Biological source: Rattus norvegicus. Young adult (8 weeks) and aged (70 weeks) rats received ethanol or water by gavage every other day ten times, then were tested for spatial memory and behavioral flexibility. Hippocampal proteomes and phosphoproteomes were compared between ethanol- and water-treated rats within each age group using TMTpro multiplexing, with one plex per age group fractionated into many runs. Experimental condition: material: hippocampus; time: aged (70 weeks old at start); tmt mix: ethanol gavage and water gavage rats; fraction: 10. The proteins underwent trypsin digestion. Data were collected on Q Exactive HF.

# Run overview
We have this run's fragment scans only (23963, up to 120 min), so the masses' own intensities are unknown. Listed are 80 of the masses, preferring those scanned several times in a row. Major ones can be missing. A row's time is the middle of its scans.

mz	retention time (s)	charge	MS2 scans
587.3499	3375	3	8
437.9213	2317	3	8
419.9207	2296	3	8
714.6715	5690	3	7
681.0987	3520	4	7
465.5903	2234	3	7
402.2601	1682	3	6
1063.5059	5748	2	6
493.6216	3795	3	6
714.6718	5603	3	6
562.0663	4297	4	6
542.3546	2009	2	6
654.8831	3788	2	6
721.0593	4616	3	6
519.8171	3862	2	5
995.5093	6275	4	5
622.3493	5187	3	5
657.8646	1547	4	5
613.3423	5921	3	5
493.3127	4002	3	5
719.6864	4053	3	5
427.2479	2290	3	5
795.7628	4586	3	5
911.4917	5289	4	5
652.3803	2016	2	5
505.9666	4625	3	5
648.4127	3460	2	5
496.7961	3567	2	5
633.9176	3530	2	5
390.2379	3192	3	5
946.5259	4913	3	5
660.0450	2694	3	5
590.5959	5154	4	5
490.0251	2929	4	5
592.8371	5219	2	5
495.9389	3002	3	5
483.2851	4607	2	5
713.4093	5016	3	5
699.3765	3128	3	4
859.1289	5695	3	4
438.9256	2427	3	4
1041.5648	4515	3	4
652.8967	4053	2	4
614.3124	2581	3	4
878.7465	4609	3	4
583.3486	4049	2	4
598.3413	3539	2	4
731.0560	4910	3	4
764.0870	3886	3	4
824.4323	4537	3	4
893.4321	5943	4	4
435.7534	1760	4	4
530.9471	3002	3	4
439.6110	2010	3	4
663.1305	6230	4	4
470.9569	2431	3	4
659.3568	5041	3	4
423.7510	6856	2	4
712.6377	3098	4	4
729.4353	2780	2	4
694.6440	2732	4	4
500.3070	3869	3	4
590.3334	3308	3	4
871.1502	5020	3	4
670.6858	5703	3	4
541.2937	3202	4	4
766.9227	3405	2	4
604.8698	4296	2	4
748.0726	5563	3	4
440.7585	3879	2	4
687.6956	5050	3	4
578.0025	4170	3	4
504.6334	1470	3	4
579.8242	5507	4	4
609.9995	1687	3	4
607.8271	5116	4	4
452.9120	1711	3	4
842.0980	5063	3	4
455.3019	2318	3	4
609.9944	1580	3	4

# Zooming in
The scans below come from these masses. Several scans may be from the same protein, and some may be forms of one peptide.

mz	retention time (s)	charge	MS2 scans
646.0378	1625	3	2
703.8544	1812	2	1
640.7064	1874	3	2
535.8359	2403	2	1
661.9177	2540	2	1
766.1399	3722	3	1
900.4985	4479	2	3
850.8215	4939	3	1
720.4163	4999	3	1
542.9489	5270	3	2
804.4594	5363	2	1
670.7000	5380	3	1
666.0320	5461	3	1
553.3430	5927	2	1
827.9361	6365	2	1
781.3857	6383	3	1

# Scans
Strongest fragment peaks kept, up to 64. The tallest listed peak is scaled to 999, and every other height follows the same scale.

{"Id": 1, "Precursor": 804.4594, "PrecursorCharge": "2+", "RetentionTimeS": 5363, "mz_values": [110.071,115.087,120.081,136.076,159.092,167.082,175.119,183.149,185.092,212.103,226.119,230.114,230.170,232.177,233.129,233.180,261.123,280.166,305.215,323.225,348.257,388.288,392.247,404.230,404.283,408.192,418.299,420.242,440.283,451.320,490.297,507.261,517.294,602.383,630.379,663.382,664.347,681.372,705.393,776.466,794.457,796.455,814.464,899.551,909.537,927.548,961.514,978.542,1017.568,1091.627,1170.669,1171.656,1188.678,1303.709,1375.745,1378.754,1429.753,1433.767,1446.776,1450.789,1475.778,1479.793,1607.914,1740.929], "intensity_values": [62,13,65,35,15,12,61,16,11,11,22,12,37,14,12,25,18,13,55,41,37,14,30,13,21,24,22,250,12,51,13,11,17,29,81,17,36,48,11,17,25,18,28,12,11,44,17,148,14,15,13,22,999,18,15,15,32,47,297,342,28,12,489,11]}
Best hit: [TMTpro]-DPLPSLPYFVR (prob. 99%)
Source protein: Large ribosomal subunit protein mL49 (Mrpl49, A0A8I6AG94)
Peak assignments:
| m/z | ion |
|---|---|
| 120.081 | Imm-F |
| 136.076 | Imm-Y |
| 167.082 | internal-PS-H2O |
| 175.119 | y1 |
| 185.092 | internal-PS |
| 233.129 | internal-PY-CO |
| 261.123 | internal-PY |
| 305.215 | tag ion |
| 392.247 | a1 |
| 404.230 | y3-NH3 |
| 408.192 | internal-PYF |
| 420.242 | b1 |
| 507.261 | internal-PYFV |
| 517.294 | b2 |
| 602.383 | a3 |
| 630.379 | b3 |
| 664.347 | y5-NH3 |
| 681.372 | y5 |
| 794.457 | y6 |
| 796.455 | b5-H2O |
| 814.464 | b5 |
| 899.551 | a6 |
| 909.537 | b6-H2O |
| 927.548 | b6 |
| 961.514 | y8-NH3 |
| 978.542 | y8 |
| 1091.627 | y9 |
| 1170.669 | y10-H2O |
| 1171.656 | y10-NH3 |
| 1188.678 | y10 |
| 1607.914 | parent |

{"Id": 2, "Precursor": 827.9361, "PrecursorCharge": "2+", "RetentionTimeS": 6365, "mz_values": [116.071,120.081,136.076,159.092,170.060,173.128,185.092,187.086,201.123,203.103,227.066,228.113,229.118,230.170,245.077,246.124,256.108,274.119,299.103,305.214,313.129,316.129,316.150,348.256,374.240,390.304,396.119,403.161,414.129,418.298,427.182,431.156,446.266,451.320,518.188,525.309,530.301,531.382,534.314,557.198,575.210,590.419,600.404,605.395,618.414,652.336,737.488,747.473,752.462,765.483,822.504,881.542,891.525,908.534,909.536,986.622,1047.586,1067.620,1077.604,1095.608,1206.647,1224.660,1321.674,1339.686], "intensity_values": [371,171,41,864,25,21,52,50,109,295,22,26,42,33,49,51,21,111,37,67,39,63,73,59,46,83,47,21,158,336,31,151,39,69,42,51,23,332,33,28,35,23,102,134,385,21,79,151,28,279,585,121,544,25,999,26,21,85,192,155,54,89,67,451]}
Best hit: [TMTpro]-ILSFGSWEDLSP (prob. 99%)
Source protein: F-box only protein 6 (Fbxo6, Q923V4)
Peak assignments:
| m/z | ion |
|---|---|
| 116.071 | y1 |
| 120.081 | Imm-F |
| 159.092 | Imm-W |
| 173.128 | internal-LS-CO |
| 185.092 | y2-H2O |
| 201.123 | internal-LS |
| 203.103 | y2 |
| 227.066 | internal-ED-H2O |
| 229.118 | internal-DL |
| 245.077 | internal-ED |
| 246.124 | internal-SW-CO |
| 256.108 | internal-SW-H2O |
| 274.119 | internal-SW |
| 305.214 | tag ion |
| 316.129 | internal-WE |
| 316.150 | internal-DLS |
| 390.304 | a1 |
| 403.161 | internal-SWE |
| 418.298 | b1 |
| 431.156 | internal-WED |
| 518.188 | internal-SWED |
| 531.382 | b2 |
| 590.419 | a3 |
| 600.404 | b3-H2O |
| 618.414 | b3 |
| 737.488 | a4 |
| 747.473 | b4-H2O |
| 765.483 | b4 |
| 822.504 | b5 |
| 881.542 | a6 |
| 891.525 | b6-H2O |
| 909.536 | b6 |
| 1067.620 | a7 |
| 1077.604 | b7-H2O |
| 1095.608 | b7 |
| 1206.647 | b8-H2O |
| 1224.660 | b8 |
| 1321.674 | b9-H2O |
| 1339.686 | b9 |

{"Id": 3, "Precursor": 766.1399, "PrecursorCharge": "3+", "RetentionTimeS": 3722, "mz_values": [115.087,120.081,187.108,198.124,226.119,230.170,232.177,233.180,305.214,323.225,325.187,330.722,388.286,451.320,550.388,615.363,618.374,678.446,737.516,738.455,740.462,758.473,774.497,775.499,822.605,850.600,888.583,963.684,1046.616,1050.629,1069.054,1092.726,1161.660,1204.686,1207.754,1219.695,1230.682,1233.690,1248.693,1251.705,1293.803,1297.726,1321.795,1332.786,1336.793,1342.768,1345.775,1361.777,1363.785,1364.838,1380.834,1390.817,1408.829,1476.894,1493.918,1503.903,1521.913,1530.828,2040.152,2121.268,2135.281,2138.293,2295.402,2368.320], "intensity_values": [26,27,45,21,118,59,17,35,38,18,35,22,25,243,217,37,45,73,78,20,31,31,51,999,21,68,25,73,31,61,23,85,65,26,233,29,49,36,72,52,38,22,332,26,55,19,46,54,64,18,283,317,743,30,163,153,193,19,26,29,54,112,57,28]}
Best hit: [TMTpro]-K[TMTpro]ILEDNSIPQVK[TMTpro] (prob. 99%)
Source protein: Pyruvate dehydrogenase E1 component subunit beta, mitochondrial (Pdhb, P49432)
Peak assignments:
| m/z | ion |
|---|---|
| 198.124 | internal-PQ-CO |
| 226.119 | internal-PQ |
| 305.214 | tag ion |
| 325.187 | internal-PQV |
| 451.320 | y1 |
| 550.388 | y2 |
| 678.446 | y3 |
| 737.516 | b1 |
| 758.473 | y4-NH3 |
| 775.499 | y4 |
| 822.605 | a2 |
| 850.600 | b2 |
| 888.583 | y5 |
| 963.684 | b3 |
| 1092.726 | b4 |
| 1204.686 | y8 |
| 1207.754 | b5 |
| 1293.803 | a6 |
| 1321.795 | b6 |
| 1380.834 | a7 |
| 1390.817 | b7-H2O |
| 1408.829 | b7 |
| 1493.918 | a8 |
| 1503.903 | b8-H2O |
| 1521.913 | b8 |

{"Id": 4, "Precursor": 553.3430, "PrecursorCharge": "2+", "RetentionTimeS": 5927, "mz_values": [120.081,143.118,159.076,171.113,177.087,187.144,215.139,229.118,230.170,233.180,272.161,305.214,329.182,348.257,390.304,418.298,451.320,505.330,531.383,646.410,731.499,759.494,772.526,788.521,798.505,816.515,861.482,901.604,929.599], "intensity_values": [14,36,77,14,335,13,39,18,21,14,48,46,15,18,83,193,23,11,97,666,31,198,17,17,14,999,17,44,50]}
Best hit: [TMTpro]-ILDLGITG (prob. 99%)
Source protein: Dihydropyrimidinase-related protein 2 (Dpysl2, P47942)
Peak assignments:
| m/z | ion |
|---|---|
| 143.118 | internal-LG-CO |
| 159.076 | y2-H2O |
| 171.113 | internal-LG |
| 177.087 | y2 |
| 187.144 | internal-IT-CO |
| 215.139 | internal-IT |
| 229.118 | internal-LD |
| 272.161 | y3-H2O |
| 305.214 | tag ion |
| 329.182 | y4-H2O |
| 390.304 | a1 |
| 418.298 | b1 |
| 531.383 | b2 |
| 646.410 | b3 |
| 731.499 | a4 |
| 759.494 | b4 |
| 788.521 | a5 |
| 798.505 | b5-H2O |
| 816.515 | b5 |
| 901.604 | a6 |
| 929.599 | b6 |

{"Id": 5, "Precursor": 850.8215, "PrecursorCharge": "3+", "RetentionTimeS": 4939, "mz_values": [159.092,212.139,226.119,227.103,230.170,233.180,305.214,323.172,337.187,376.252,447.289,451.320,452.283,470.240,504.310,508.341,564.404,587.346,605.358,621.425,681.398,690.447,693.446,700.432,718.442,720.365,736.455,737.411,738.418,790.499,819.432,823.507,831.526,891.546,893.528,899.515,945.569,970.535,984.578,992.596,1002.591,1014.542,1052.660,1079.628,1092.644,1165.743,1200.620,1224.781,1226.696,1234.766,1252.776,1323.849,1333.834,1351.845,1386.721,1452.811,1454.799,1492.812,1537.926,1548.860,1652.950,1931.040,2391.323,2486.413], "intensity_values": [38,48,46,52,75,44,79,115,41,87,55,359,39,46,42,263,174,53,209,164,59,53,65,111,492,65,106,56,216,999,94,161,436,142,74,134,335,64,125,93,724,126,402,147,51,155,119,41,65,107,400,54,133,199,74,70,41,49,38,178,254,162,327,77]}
Best hit: [TMTpro]-AAGTLLNGPPQFSTTPEIK[TMTpro] (prob. 99%)
Source protein: CCR4-NOT transcription complex, subunit 3 (Cnot3, D3ZUV9)
Peak assignments:
| m/z | ion |
|---|---|
| 226.119 | internal-PQ |
| 227.103 | internal-PE |
| 305.214 | tag ion |
| 323.172 | internal-PPQ |
| 376.252 | b1 |
| 447.289 | b2 |
| 451.320 | y1 |
| 470.240 | internal-PPQF |
| 504.310 | b3 |
| 564.404 | y2 |
| 587.346 | b4-H2O |
| 605.358 | b4 |
| 690.447 | a5 |
| 693.446 | y3 |
| 700.432 | b5-H2O |
| 718.442 | b5 |
| 790.499 | y4 |
| 831.526 | b6 |
| 891.546 | y5 |
| 945.569 | b7 |
| 984.578 | b8-H2O |
| 992.596 | y6 |
| 1002.591 | b8 |
| 1079.628 | y7 |
| 1226.696 | y8 |
| 1454.799 | b12-NH3 |
| 1548.860 | y11 |

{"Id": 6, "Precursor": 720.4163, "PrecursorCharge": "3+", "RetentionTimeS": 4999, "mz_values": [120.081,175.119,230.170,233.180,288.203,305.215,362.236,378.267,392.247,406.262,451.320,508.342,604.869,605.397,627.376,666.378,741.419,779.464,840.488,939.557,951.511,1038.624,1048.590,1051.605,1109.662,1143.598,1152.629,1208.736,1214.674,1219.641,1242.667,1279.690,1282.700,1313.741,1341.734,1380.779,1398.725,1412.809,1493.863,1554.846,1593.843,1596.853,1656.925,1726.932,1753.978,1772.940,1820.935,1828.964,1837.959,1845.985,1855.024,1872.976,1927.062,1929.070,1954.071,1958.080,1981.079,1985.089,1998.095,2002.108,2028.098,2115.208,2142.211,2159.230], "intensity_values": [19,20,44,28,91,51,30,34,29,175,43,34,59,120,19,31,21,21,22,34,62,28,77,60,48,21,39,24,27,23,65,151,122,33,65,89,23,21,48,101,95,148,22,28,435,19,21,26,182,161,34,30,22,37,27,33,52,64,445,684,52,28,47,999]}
Best hit: no peptide assigned

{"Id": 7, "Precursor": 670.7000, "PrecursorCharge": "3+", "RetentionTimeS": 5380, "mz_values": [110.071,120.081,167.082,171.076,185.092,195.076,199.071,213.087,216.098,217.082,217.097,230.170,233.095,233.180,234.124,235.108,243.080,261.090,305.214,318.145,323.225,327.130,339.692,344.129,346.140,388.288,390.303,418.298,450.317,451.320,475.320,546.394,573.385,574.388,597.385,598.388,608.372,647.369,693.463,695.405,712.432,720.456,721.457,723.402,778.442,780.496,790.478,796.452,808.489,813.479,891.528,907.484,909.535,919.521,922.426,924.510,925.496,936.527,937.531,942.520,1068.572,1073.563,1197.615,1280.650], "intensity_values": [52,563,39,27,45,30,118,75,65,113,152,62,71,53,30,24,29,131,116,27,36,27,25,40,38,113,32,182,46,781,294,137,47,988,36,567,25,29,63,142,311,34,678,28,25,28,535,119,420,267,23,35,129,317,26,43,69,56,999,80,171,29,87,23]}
Best hit: [TMTpro]-LGVFSEMETNFK[TMTpro] (prob. 99%)
Source protein: Fibroblast growth factor (Acidic) intracellular binding protein, isoform CRA_d (Fibp, A6HZ60)
Peak assignments:
| m/z | ion |
|---|---|
| 120.081 | Imm-F |
| 199.071 | internal-SE-H2O |
| 216.098 | internal-TN |
| 217.082 | internal-SE |
| 217.097 | internal-FS-H2O |
| 233.095 | internal-EM-CO |
| 235.108 | internal-FS |
| 243.080 | internal-EM-H2O |
| 261.090 | internal-EM |
| 305.214 | tag ion |
| 390.303 | a1 |
| 418.298 | b1 |
| 451.320 | y1 |
| 475.320 | b2 |
| 546.394 | a3 |
| 574.388 | b3 |
| 598.388 | y2 |
| 693.463 | a4 |
| 695.405 | y3-NH3 |
| 712.432 | y3 |
| 721.457 | b4 |
| 780.496 | a5 |
| 790.478 | b5-H2O |
| 796.452 | y4-NH3 |
| 808.489 | b5 |
| 813.479 | y4 |
| 909.535 | a6 |
| 919.521 | b6-H2O |
| 924.510 | y5-H2O |
| 925.496 | y5-NH3 |
| 937.531 | b6 |
| 942.520 | y5 |
| 1068.572 | b7 |
| 1073.563 | y6 |
| 1197.615 | b8 |
| 1280.650 | b9-H2O |

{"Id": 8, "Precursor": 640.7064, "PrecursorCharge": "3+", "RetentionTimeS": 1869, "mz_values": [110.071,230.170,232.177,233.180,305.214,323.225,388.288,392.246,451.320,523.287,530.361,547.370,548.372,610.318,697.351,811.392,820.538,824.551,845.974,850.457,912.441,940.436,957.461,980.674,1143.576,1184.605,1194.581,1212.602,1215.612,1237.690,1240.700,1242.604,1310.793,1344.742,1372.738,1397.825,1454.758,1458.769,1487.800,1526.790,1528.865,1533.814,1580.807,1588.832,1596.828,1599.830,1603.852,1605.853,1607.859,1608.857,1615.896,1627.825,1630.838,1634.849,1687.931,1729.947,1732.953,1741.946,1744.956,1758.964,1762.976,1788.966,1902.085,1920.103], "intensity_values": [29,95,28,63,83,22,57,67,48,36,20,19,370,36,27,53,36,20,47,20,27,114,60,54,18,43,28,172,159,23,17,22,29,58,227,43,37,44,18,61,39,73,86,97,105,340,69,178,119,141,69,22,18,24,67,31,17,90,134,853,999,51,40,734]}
Best hit: [TMTpro]-SMSSNEK[TMTpro]PK[TMTpro] (prob. 99%)
Source protein: Protein ERGIC-53 (Lman1, Q62902)
Peak assignments:
| m/z | ion |
|---|---|
| 305.214 | tag ion |
| 392.246 | b1 |
| 451.320 | y1 |
| 523.287 | b2 |
| 530.361 | y2-H2O |
| 548.372 | y2 |
| 610.318 | b3 |
| 697.351 | b4 |
| 811.392 | b5 |
| 912.441 | a6 |
| 940.436 | b6 |
| 980.674 | y3 |
| 1310.793 | y6 |
| 1344.742 | a7 |
| 1372.738 | b7 |
| 1397.825 | y7 |
| 1528.865 | y8 |
| 1920.103 | parent |

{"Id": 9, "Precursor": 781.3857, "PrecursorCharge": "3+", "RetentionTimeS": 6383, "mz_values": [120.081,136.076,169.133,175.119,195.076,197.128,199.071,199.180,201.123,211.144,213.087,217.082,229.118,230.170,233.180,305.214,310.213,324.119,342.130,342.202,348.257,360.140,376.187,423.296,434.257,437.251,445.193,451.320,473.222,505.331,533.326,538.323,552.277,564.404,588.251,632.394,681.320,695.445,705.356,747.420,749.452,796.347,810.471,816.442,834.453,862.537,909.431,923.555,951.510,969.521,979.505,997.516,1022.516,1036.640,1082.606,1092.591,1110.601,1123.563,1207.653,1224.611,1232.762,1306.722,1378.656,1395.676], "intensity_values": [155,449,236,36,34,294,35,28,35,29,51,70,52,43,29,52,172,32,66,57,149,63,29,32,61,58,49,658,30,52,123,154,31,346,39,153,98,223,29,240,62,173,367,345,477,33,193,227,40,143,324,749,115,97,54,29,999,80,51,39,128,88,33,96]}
Best hit: [Acetyl]-TSELDIFVGNTTLIDEDVYR (prob. 99%)
Source protein: Fibroblast growth factor (Acidic) intracellular binding protein, isoform CRA_d (Fibp, A6HZ60)
Peak assignments:
| m/z | ion |
|---|---|
| 120.081 | Imm-F |
| 136.076 | Imm-Y |
| 175.119 | y1 |
| 213.087 | b2-H2O |
| 342.130 | b3-H2O |
| 360.140 | b3 |
| 437.251 | y3 |
| 473.222 | b4 |
| 552.277 | y4 |
| 588.251 | b5 |
| 681.320 | y5 |
| 796.347 | y6 |
| 909.431 | y7 |
| 1022.516 | y8 |
| 1123.563 | y9 |
| 1224.611 | y10 |
| 1378.656 | y12-NH3 |
| 1395.676 | y12 |

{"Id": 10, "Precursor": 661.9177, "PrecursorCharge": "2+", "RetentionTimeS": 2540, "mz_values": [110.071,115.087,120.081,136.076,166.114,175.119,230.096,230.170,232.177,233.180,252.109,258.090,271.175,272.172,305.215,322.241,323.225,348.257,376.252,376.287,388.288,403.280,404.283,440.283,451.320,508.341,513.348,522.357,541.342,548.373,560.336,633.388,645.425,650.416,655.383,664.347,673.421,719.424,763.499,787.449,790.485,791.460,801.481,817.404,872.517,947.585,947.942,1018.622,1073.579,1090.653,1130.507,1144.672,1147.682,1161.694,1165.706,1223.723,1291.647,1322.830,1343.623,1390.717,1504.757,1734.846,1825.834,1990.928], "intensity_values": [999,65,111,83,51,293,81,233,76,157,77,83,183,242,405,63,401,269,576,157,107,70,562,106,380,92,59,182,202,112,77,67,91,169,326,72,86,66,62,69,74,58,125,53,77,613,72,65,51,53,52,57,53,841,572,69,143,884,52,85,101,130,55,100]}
Best hit: [TMTpro]-APSLQAK[TMTpro] (prob. 50%) or [TMTpro]-APSIQAK[TMTpro] (prob. 50%)
Source protein: RNA uridylyltransferase (Tut4, A0A8I6GFX3)
Peak assignments under the best match:
| m/z | ion |
|---|---|
| 305.215 | tag ion |
| 348.257 | a1 |
| 376.252 | b1 |
| 451.320 | y1 |
| 522.357 | y2 |
| 560.336 | b3 |
| 633.388 | y3-NH3 |
| 645.425 | a4 |
| 650.416 | y3 |
| 673.421 | b4 |
| 763.499 | y4 |
| 801.481 | b5 |
| 872.517 | b6 |
| 947.585 | y6 |
| 1322.830 | parent |

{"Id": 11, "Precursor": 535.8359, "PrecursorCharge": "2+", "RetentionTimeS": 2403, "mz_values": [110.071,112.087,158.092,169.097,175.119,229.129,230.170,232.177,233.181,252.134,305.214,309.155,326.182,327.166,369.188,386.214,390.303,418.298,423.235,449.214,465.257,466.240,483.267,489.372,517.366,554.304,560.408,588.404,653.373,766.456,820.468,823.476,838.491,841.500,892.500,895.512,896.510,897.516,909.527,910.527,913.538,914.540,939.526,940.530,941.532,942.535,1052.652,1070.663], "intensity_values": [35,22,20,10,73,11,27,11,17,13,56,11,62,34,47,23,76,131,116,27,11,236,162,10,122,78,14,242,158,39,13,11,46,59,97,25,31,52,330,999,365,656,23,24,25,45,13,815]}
Best hit: [TMTpro]-IVAPPGGR (prob. 99%)
Source protein: Dihydropyrimidinase-related protein 2 (Dpysl2, P47942) (or a close relative)
Peak assignments:
| m/z | ion |
|---|---|
| 112.087 | Imm-R-NH3 |
| 158.092 | y1-NH3 |
| 175.119 | y1 |
| 252.134 | internal-PPG |
| 305.214 | tag ion |
| 309.155 | internal-PPGG |
| 369.188 | y4-NH3 |
| 386.214 | y4 |
| 390.303 | a1 |
| 418.298 | b1 |
| 466.240 | y5-NH3 |
| 483.267 | y5 |
| 489.372 | a2 |
| 517.366 | b2 |
| 554.304 | y6 |
| 560.408 | a3 |
| 588.404 | b3 |
| 653.373 | y7 |
| 1070.663 | parent |

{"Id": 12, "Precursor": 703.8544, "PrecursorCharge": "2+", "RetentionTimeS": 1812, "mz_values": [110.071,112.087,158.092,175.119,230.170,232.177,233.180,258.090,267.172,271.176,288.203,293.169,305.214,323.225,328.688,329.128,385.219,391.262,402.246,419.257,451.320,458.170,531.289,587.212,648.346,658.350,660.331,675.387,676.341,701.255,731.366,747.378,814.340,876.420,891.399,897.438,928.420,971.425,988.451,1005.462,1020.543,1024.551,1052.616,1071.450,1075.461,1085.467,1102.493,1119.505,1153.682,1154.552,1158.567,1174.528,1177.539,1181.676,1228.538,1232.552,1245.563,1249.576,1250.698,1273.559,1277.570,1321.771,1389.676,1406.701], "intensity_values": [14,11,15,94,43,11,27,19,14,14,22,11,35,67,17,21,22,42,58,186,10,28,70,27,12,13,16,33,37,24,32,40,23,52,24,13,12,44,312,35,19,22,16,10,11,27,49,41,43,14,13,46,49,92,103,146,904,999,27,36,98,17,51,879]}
Best hit: [TMTpro]-NPC[Carbamidomethyl]AEENLR (prob. 99%)
Source protein: F-box only protein 6 (Fbxo6, Q923V4)
Peak assignments:
| m/z | ion |
|---|---|
| 112.087 | Imm-R-NH3 |
| 158.092 | y1-NH3 |
| 175.119 | y1 |
| 271.176 | y2-NH3 |
| 288.203 | y2 |
| 305.214 | tag ion |
| 329.128 | internal-PC[Carbamidomethyl]A |
| 385.219 | y3-NH3 |
| 391.262 | a1 |
| 402.246 | y3 |
| 419.257 | b1 |
| 458.170 | internal-PC[Carbamidomethyl]AE |
| 531.289 | y4 |
| 587.212 | internal-PC[Carbamidomethyl]AEE |
| 648.346 | a3 |
| 660.331 | y5 |
| 676.341 | b3 |
| 701.255 | internal-PC[Carbamidomethyl]AEEN |
| 731.366 | y6 |
| 747.378 | b4 |
| 876.420 | b5 |
| 891.399 | y7 |
| 971.425 | y8-NH3 |
| 988.451 | y8 |
| 1005.462 | b6 |
| 1119.505 | b7 |
| 1406.701 | parent |

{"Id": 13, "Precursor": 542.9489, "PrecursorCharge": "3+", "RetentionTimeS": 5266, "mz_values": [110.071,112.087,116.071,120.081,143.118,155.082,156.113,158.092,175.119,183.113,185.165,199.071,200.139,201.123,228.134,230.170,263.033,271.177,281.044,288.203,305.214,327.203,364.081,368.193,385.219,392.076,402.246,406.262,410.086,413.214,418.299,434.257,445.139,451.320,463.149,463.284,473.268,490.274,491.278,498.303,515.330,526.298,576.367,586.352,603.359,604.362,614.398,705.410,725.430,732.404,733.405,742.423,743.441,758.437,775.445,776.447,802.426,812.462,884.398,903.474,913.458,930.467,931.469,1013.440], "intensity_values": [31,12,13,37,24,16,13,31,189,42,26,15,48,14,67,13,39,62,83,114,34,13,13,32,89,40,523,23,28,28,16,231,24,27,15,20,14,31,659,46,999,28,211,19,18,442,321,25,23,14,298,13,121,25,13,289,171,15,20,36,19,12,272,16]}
Best hit: [TMTpro]-EGIEC[Trioxidation]EVINLR (prob. 90%)
Source protein: Pyruvate dehydrogenase E1 component subunit beta, mitochondrial (Pdhb, P49432)
Peak assignments:
| m/z | ion |
|---|---|
| 112.087 | Imm-R-NH3 |
| 158.092 | y1-NH3 |
| 175.119 | y1 |
| 200.139 | internal-IN-CO |
| 228.134 | internal-IN |
| 263.033 | internal-EC[Trioxidation]-H2O |
| 271.177 | y2-NH3 |
| 281.044 | internal-EC[Trioxidation] |
| 288.203 | y2 |
| 305.214 | tag ion |
| 327.203 | internal-VIN |
| 385.219 | y3-NH3 |
| 392.076 | internal-EC[Trioxidation]E-H2O |
| 402.246 | y3 |
| 406.262 | a1 |
| 410.086 | internal-EC[Trioxidation]E |
| 434.257 | b1 |
| 463.284 | a2 |
| 473.268 | b2-H2O |
| 491.278 | b2 |
| 498.303 | y4-NH3 |
| 515.330 | y4 |
| 576.367 | a3 |
| 586.352 | b3-H2O |
| 604.362 | b3 |
| 614.398 | y5 |
| 705.410 | a4 |
| 725.430 | y6-H2O |
| 733.405 | b4 |
| 743.441 | y6 |
| 884.398 | b5 |
| 1013.440 | b6 |

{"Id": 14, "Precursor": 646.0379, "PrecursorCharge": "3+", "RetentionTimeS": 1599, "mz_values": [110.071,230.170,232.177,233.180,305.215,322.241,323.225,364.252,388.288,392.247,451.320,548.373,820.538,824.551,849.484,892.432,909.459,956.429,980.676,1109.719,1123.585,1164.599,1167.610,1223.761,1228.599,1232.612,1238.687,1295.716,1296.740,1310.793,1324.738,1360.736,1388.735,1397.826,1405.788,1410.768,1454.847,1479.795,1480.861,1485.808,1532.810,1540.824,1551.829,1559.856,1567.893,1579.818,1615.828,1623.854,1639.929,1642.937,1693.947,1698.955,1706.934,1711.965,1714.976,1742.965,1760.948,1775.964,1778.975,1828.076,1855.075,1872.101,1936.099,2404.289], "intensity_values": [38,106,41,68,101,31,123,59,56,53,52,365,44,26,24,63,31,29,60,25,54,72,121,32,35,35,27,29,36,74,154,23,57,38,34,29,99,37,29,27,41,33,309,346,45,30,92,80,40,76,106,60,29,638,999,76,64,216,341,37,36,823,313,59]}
Compared with scan 8, this peptide measures about 15.99 Da heavier. The peaks in common include that scan's b1, y1, y2, y3, y6 and y7. Moved by the same mass: that scan's b6 to 956.429, b7 to 1388.735.
Best hit: [TMTpro]-SM[Oxidation]SSNEK[TMTpro]PK[TMTpro] (prob. 90%)
Source protein: Protein ERGIC-53 (Lman1, Q62902)
Peak assignments:
| m/z | ion |
|---|---|
| 305.215 | tag ion |
| 364.252 | a1 |
| 392.247 | b1 |
| 451.320 | y1 |
| 548.373 | y2 |
| 892.432 | b6-CH4SO |
| 956.429 | b6 |
| 980.676 | y3 |
| 1109.719 | y4 |
| 1223.761 | y5 |
| 1310.793 | y6 |
| 1324.738 | b7-CH4SO |
| 1360.736 | a7 |
| 1388.735 | b7 |
| 1397.826 | y7 |
| 1480.861 | y8-CH4SO |
| 1936.099 | parent |

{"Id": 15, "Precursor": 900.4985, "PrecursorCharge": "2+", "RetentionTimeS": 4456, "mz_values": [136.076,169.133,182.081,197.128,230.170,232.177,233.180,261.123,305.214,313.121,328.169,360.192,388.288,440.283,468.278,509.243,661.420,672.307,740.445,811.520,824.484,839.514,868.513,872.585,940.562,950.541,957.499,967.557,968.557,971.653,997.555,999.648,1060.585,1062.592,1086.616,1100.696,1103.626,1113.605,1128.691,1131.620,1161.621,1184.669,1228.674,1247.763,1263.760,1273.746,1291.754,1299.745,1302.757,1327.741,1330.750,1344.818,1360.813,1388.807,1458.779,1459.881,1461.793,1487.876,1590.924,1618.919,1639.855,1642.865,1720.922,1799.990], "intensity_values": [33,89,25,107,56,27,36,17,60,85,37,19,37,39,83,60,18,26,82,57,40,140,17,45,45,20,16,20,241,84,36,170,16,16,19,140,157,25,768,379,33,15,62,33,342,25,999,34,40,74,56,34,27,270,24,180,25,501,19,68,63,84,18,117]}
Best hit: no peptide assigned

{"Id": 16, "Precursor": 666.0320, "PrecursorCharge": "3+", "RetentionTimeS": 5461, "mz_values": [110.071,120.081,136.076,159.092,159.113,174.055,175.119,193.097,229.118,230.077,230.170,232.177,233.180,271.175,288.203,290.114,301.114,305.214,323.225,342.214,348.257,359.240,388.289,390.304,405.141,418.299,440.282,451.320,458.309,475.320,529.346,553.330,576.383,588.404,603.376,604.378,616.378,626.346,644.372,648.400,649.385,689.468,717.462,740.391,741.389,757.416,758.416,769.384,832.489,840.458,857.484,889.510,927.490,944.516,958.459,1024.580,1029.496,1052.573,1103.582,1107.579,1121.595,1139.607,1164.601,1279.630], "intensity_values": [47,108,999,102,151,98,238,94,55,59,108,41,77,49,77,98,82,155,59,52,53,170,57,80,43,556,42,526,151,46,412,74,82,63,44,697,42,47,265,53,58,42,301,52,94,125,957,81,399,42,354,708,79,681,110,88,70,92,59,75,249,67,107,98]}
Best hit: [TMTpro]-LWLDGYSVNDAVALR (prob. 99%)
Source protein: Fibroblast growth factor (Acidic) intracellular binding protein, isoform CRA_d (Fibp, A6HZ60)
Peak assignments:
| m/z | ion |
|---|---|
| 136.076 | Imm-Y |
| 159.092 | Imm-W |
| 175.119 | y1 |
| 229.118 | internal-LD |
| 230.077 | internal-ND |
| 271.175 | y2-NH3 |
| 288.203 | y2 |
| 301.114 | internal-NDA |
| 305.214 | tag ion |
| 342.214 | y3-NH3 |
| 359.240 | y3 |
| 390.304 | a1 |
| 418.299 | b1 |
| 458.309 | y4 |
| 529.346 | y5 |
| 576.383 | a2 |
| 604.378 | b2 |
| 644.372 | y6 |
| 689.468 | a3 |
| 717.462 | b3 |
| 741.389 | y7-NH3 |
| 758.416 | y7 |
| 832.489 | b4 |
| 840.458 | y8-NH3 |
| 857.484 | y8 |
| 889.510 | b5 |
| 927.490 | y9-NH3 |
| 944.516 | y9 |
| 1024.580 | a6 |
| 1052.573 | b6 |
| 1107.579 | y10 |
| 1121.595 | b7-H2O |
| 1139.607 | b7 |
| 1164.601 | y11 |
| 1279.630 | y12 |

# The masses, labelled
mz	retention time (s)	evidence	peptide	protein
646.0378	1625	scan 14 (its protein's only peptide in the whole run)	[TMTpro]-SM[Oxidation]SSNEK[TMTpro]PK[TMTpro]	Lman1 (rests on one peptide)
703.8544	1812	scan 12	[TMTpro]-NPC[Carbamidomethyl]AEENLR	Fbxo6
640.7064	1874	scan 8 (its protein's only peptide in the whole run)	[TMTpro]-SMSSNEK[TMTpro]PK[TMTpro]	Lman1 (rests on one peptide)
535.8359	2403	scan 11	[TMTpro]-IVAPPGGR	Dpysl2 (or a close relative)
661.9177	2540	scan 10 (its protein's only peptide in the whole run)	[TMTpro]-APSLQAK[TMTpro] (I or L uncertain)	Tut4 (rests on one peptide)
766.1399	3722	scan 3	[TMTpro]-K[TMTpro]ILEDNSIPQVK[TMTpro]	Pdhb
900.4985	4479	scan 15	not assigned	-
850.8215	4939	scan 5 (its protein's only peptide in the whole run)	[TMTpro]-AAGTLLNGPPQFSTTPEIK[TMTpro]	Cnot3 (rests on one peptide)
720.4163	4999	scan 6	not assigned	-
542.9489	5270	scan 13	[TMTpro]-EGIEC[Trioxidation]EVINLR	Pdhb
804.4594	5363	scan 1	[TMTpro]-DPLPSLPYFVR	Mrpl49
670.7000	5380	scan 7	[TMTpro]-LGVFSEMETNFK[TMTpro]	Fibp
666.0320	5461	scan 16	[TMTpro]-LWLDGYSVNDAVALR	Fibp
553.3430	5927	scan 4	[TMTpro]-ILDLGITG	Dpysl2
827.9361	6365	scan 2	[TMTpro]-ILSFGSWEDLSP	Fbxo6
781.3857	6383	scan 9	[Acetyl]-TSELDIFVGNTTLIDEDVYR	Fibp

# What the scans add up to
- Scans 2 and 12: 2 peptides of F-box only protein 6 (Fbxo6, Q923V4). These scans cover residues 82-90 and 273-284 of its 284 residues.
- Scans 3 and 13: 2 peptides of Pyruvate dehydrogenase E1 component subunit beta, mitochondrial (Pdhb, P49432). These scans cover residues 259-269 and 336-347 of its 359 residues.
- Scans 4 and 11: 2 peptides of Dihydropyrimidinase-related protein 2 (Dpysl2, P47942). These scans cover residues 212-219 and 558-565 of its 572 residues. 1 of the peptides could also come from a close relative.
- Scans 7, 9 and 16: 3 peptides of Fibroblast growth factor (Acidic) intracellular binding protein, isoform CRA_d (Fibp, A6HZ60). These scans cover residues 2-36 and 269-280 of its 364 residues.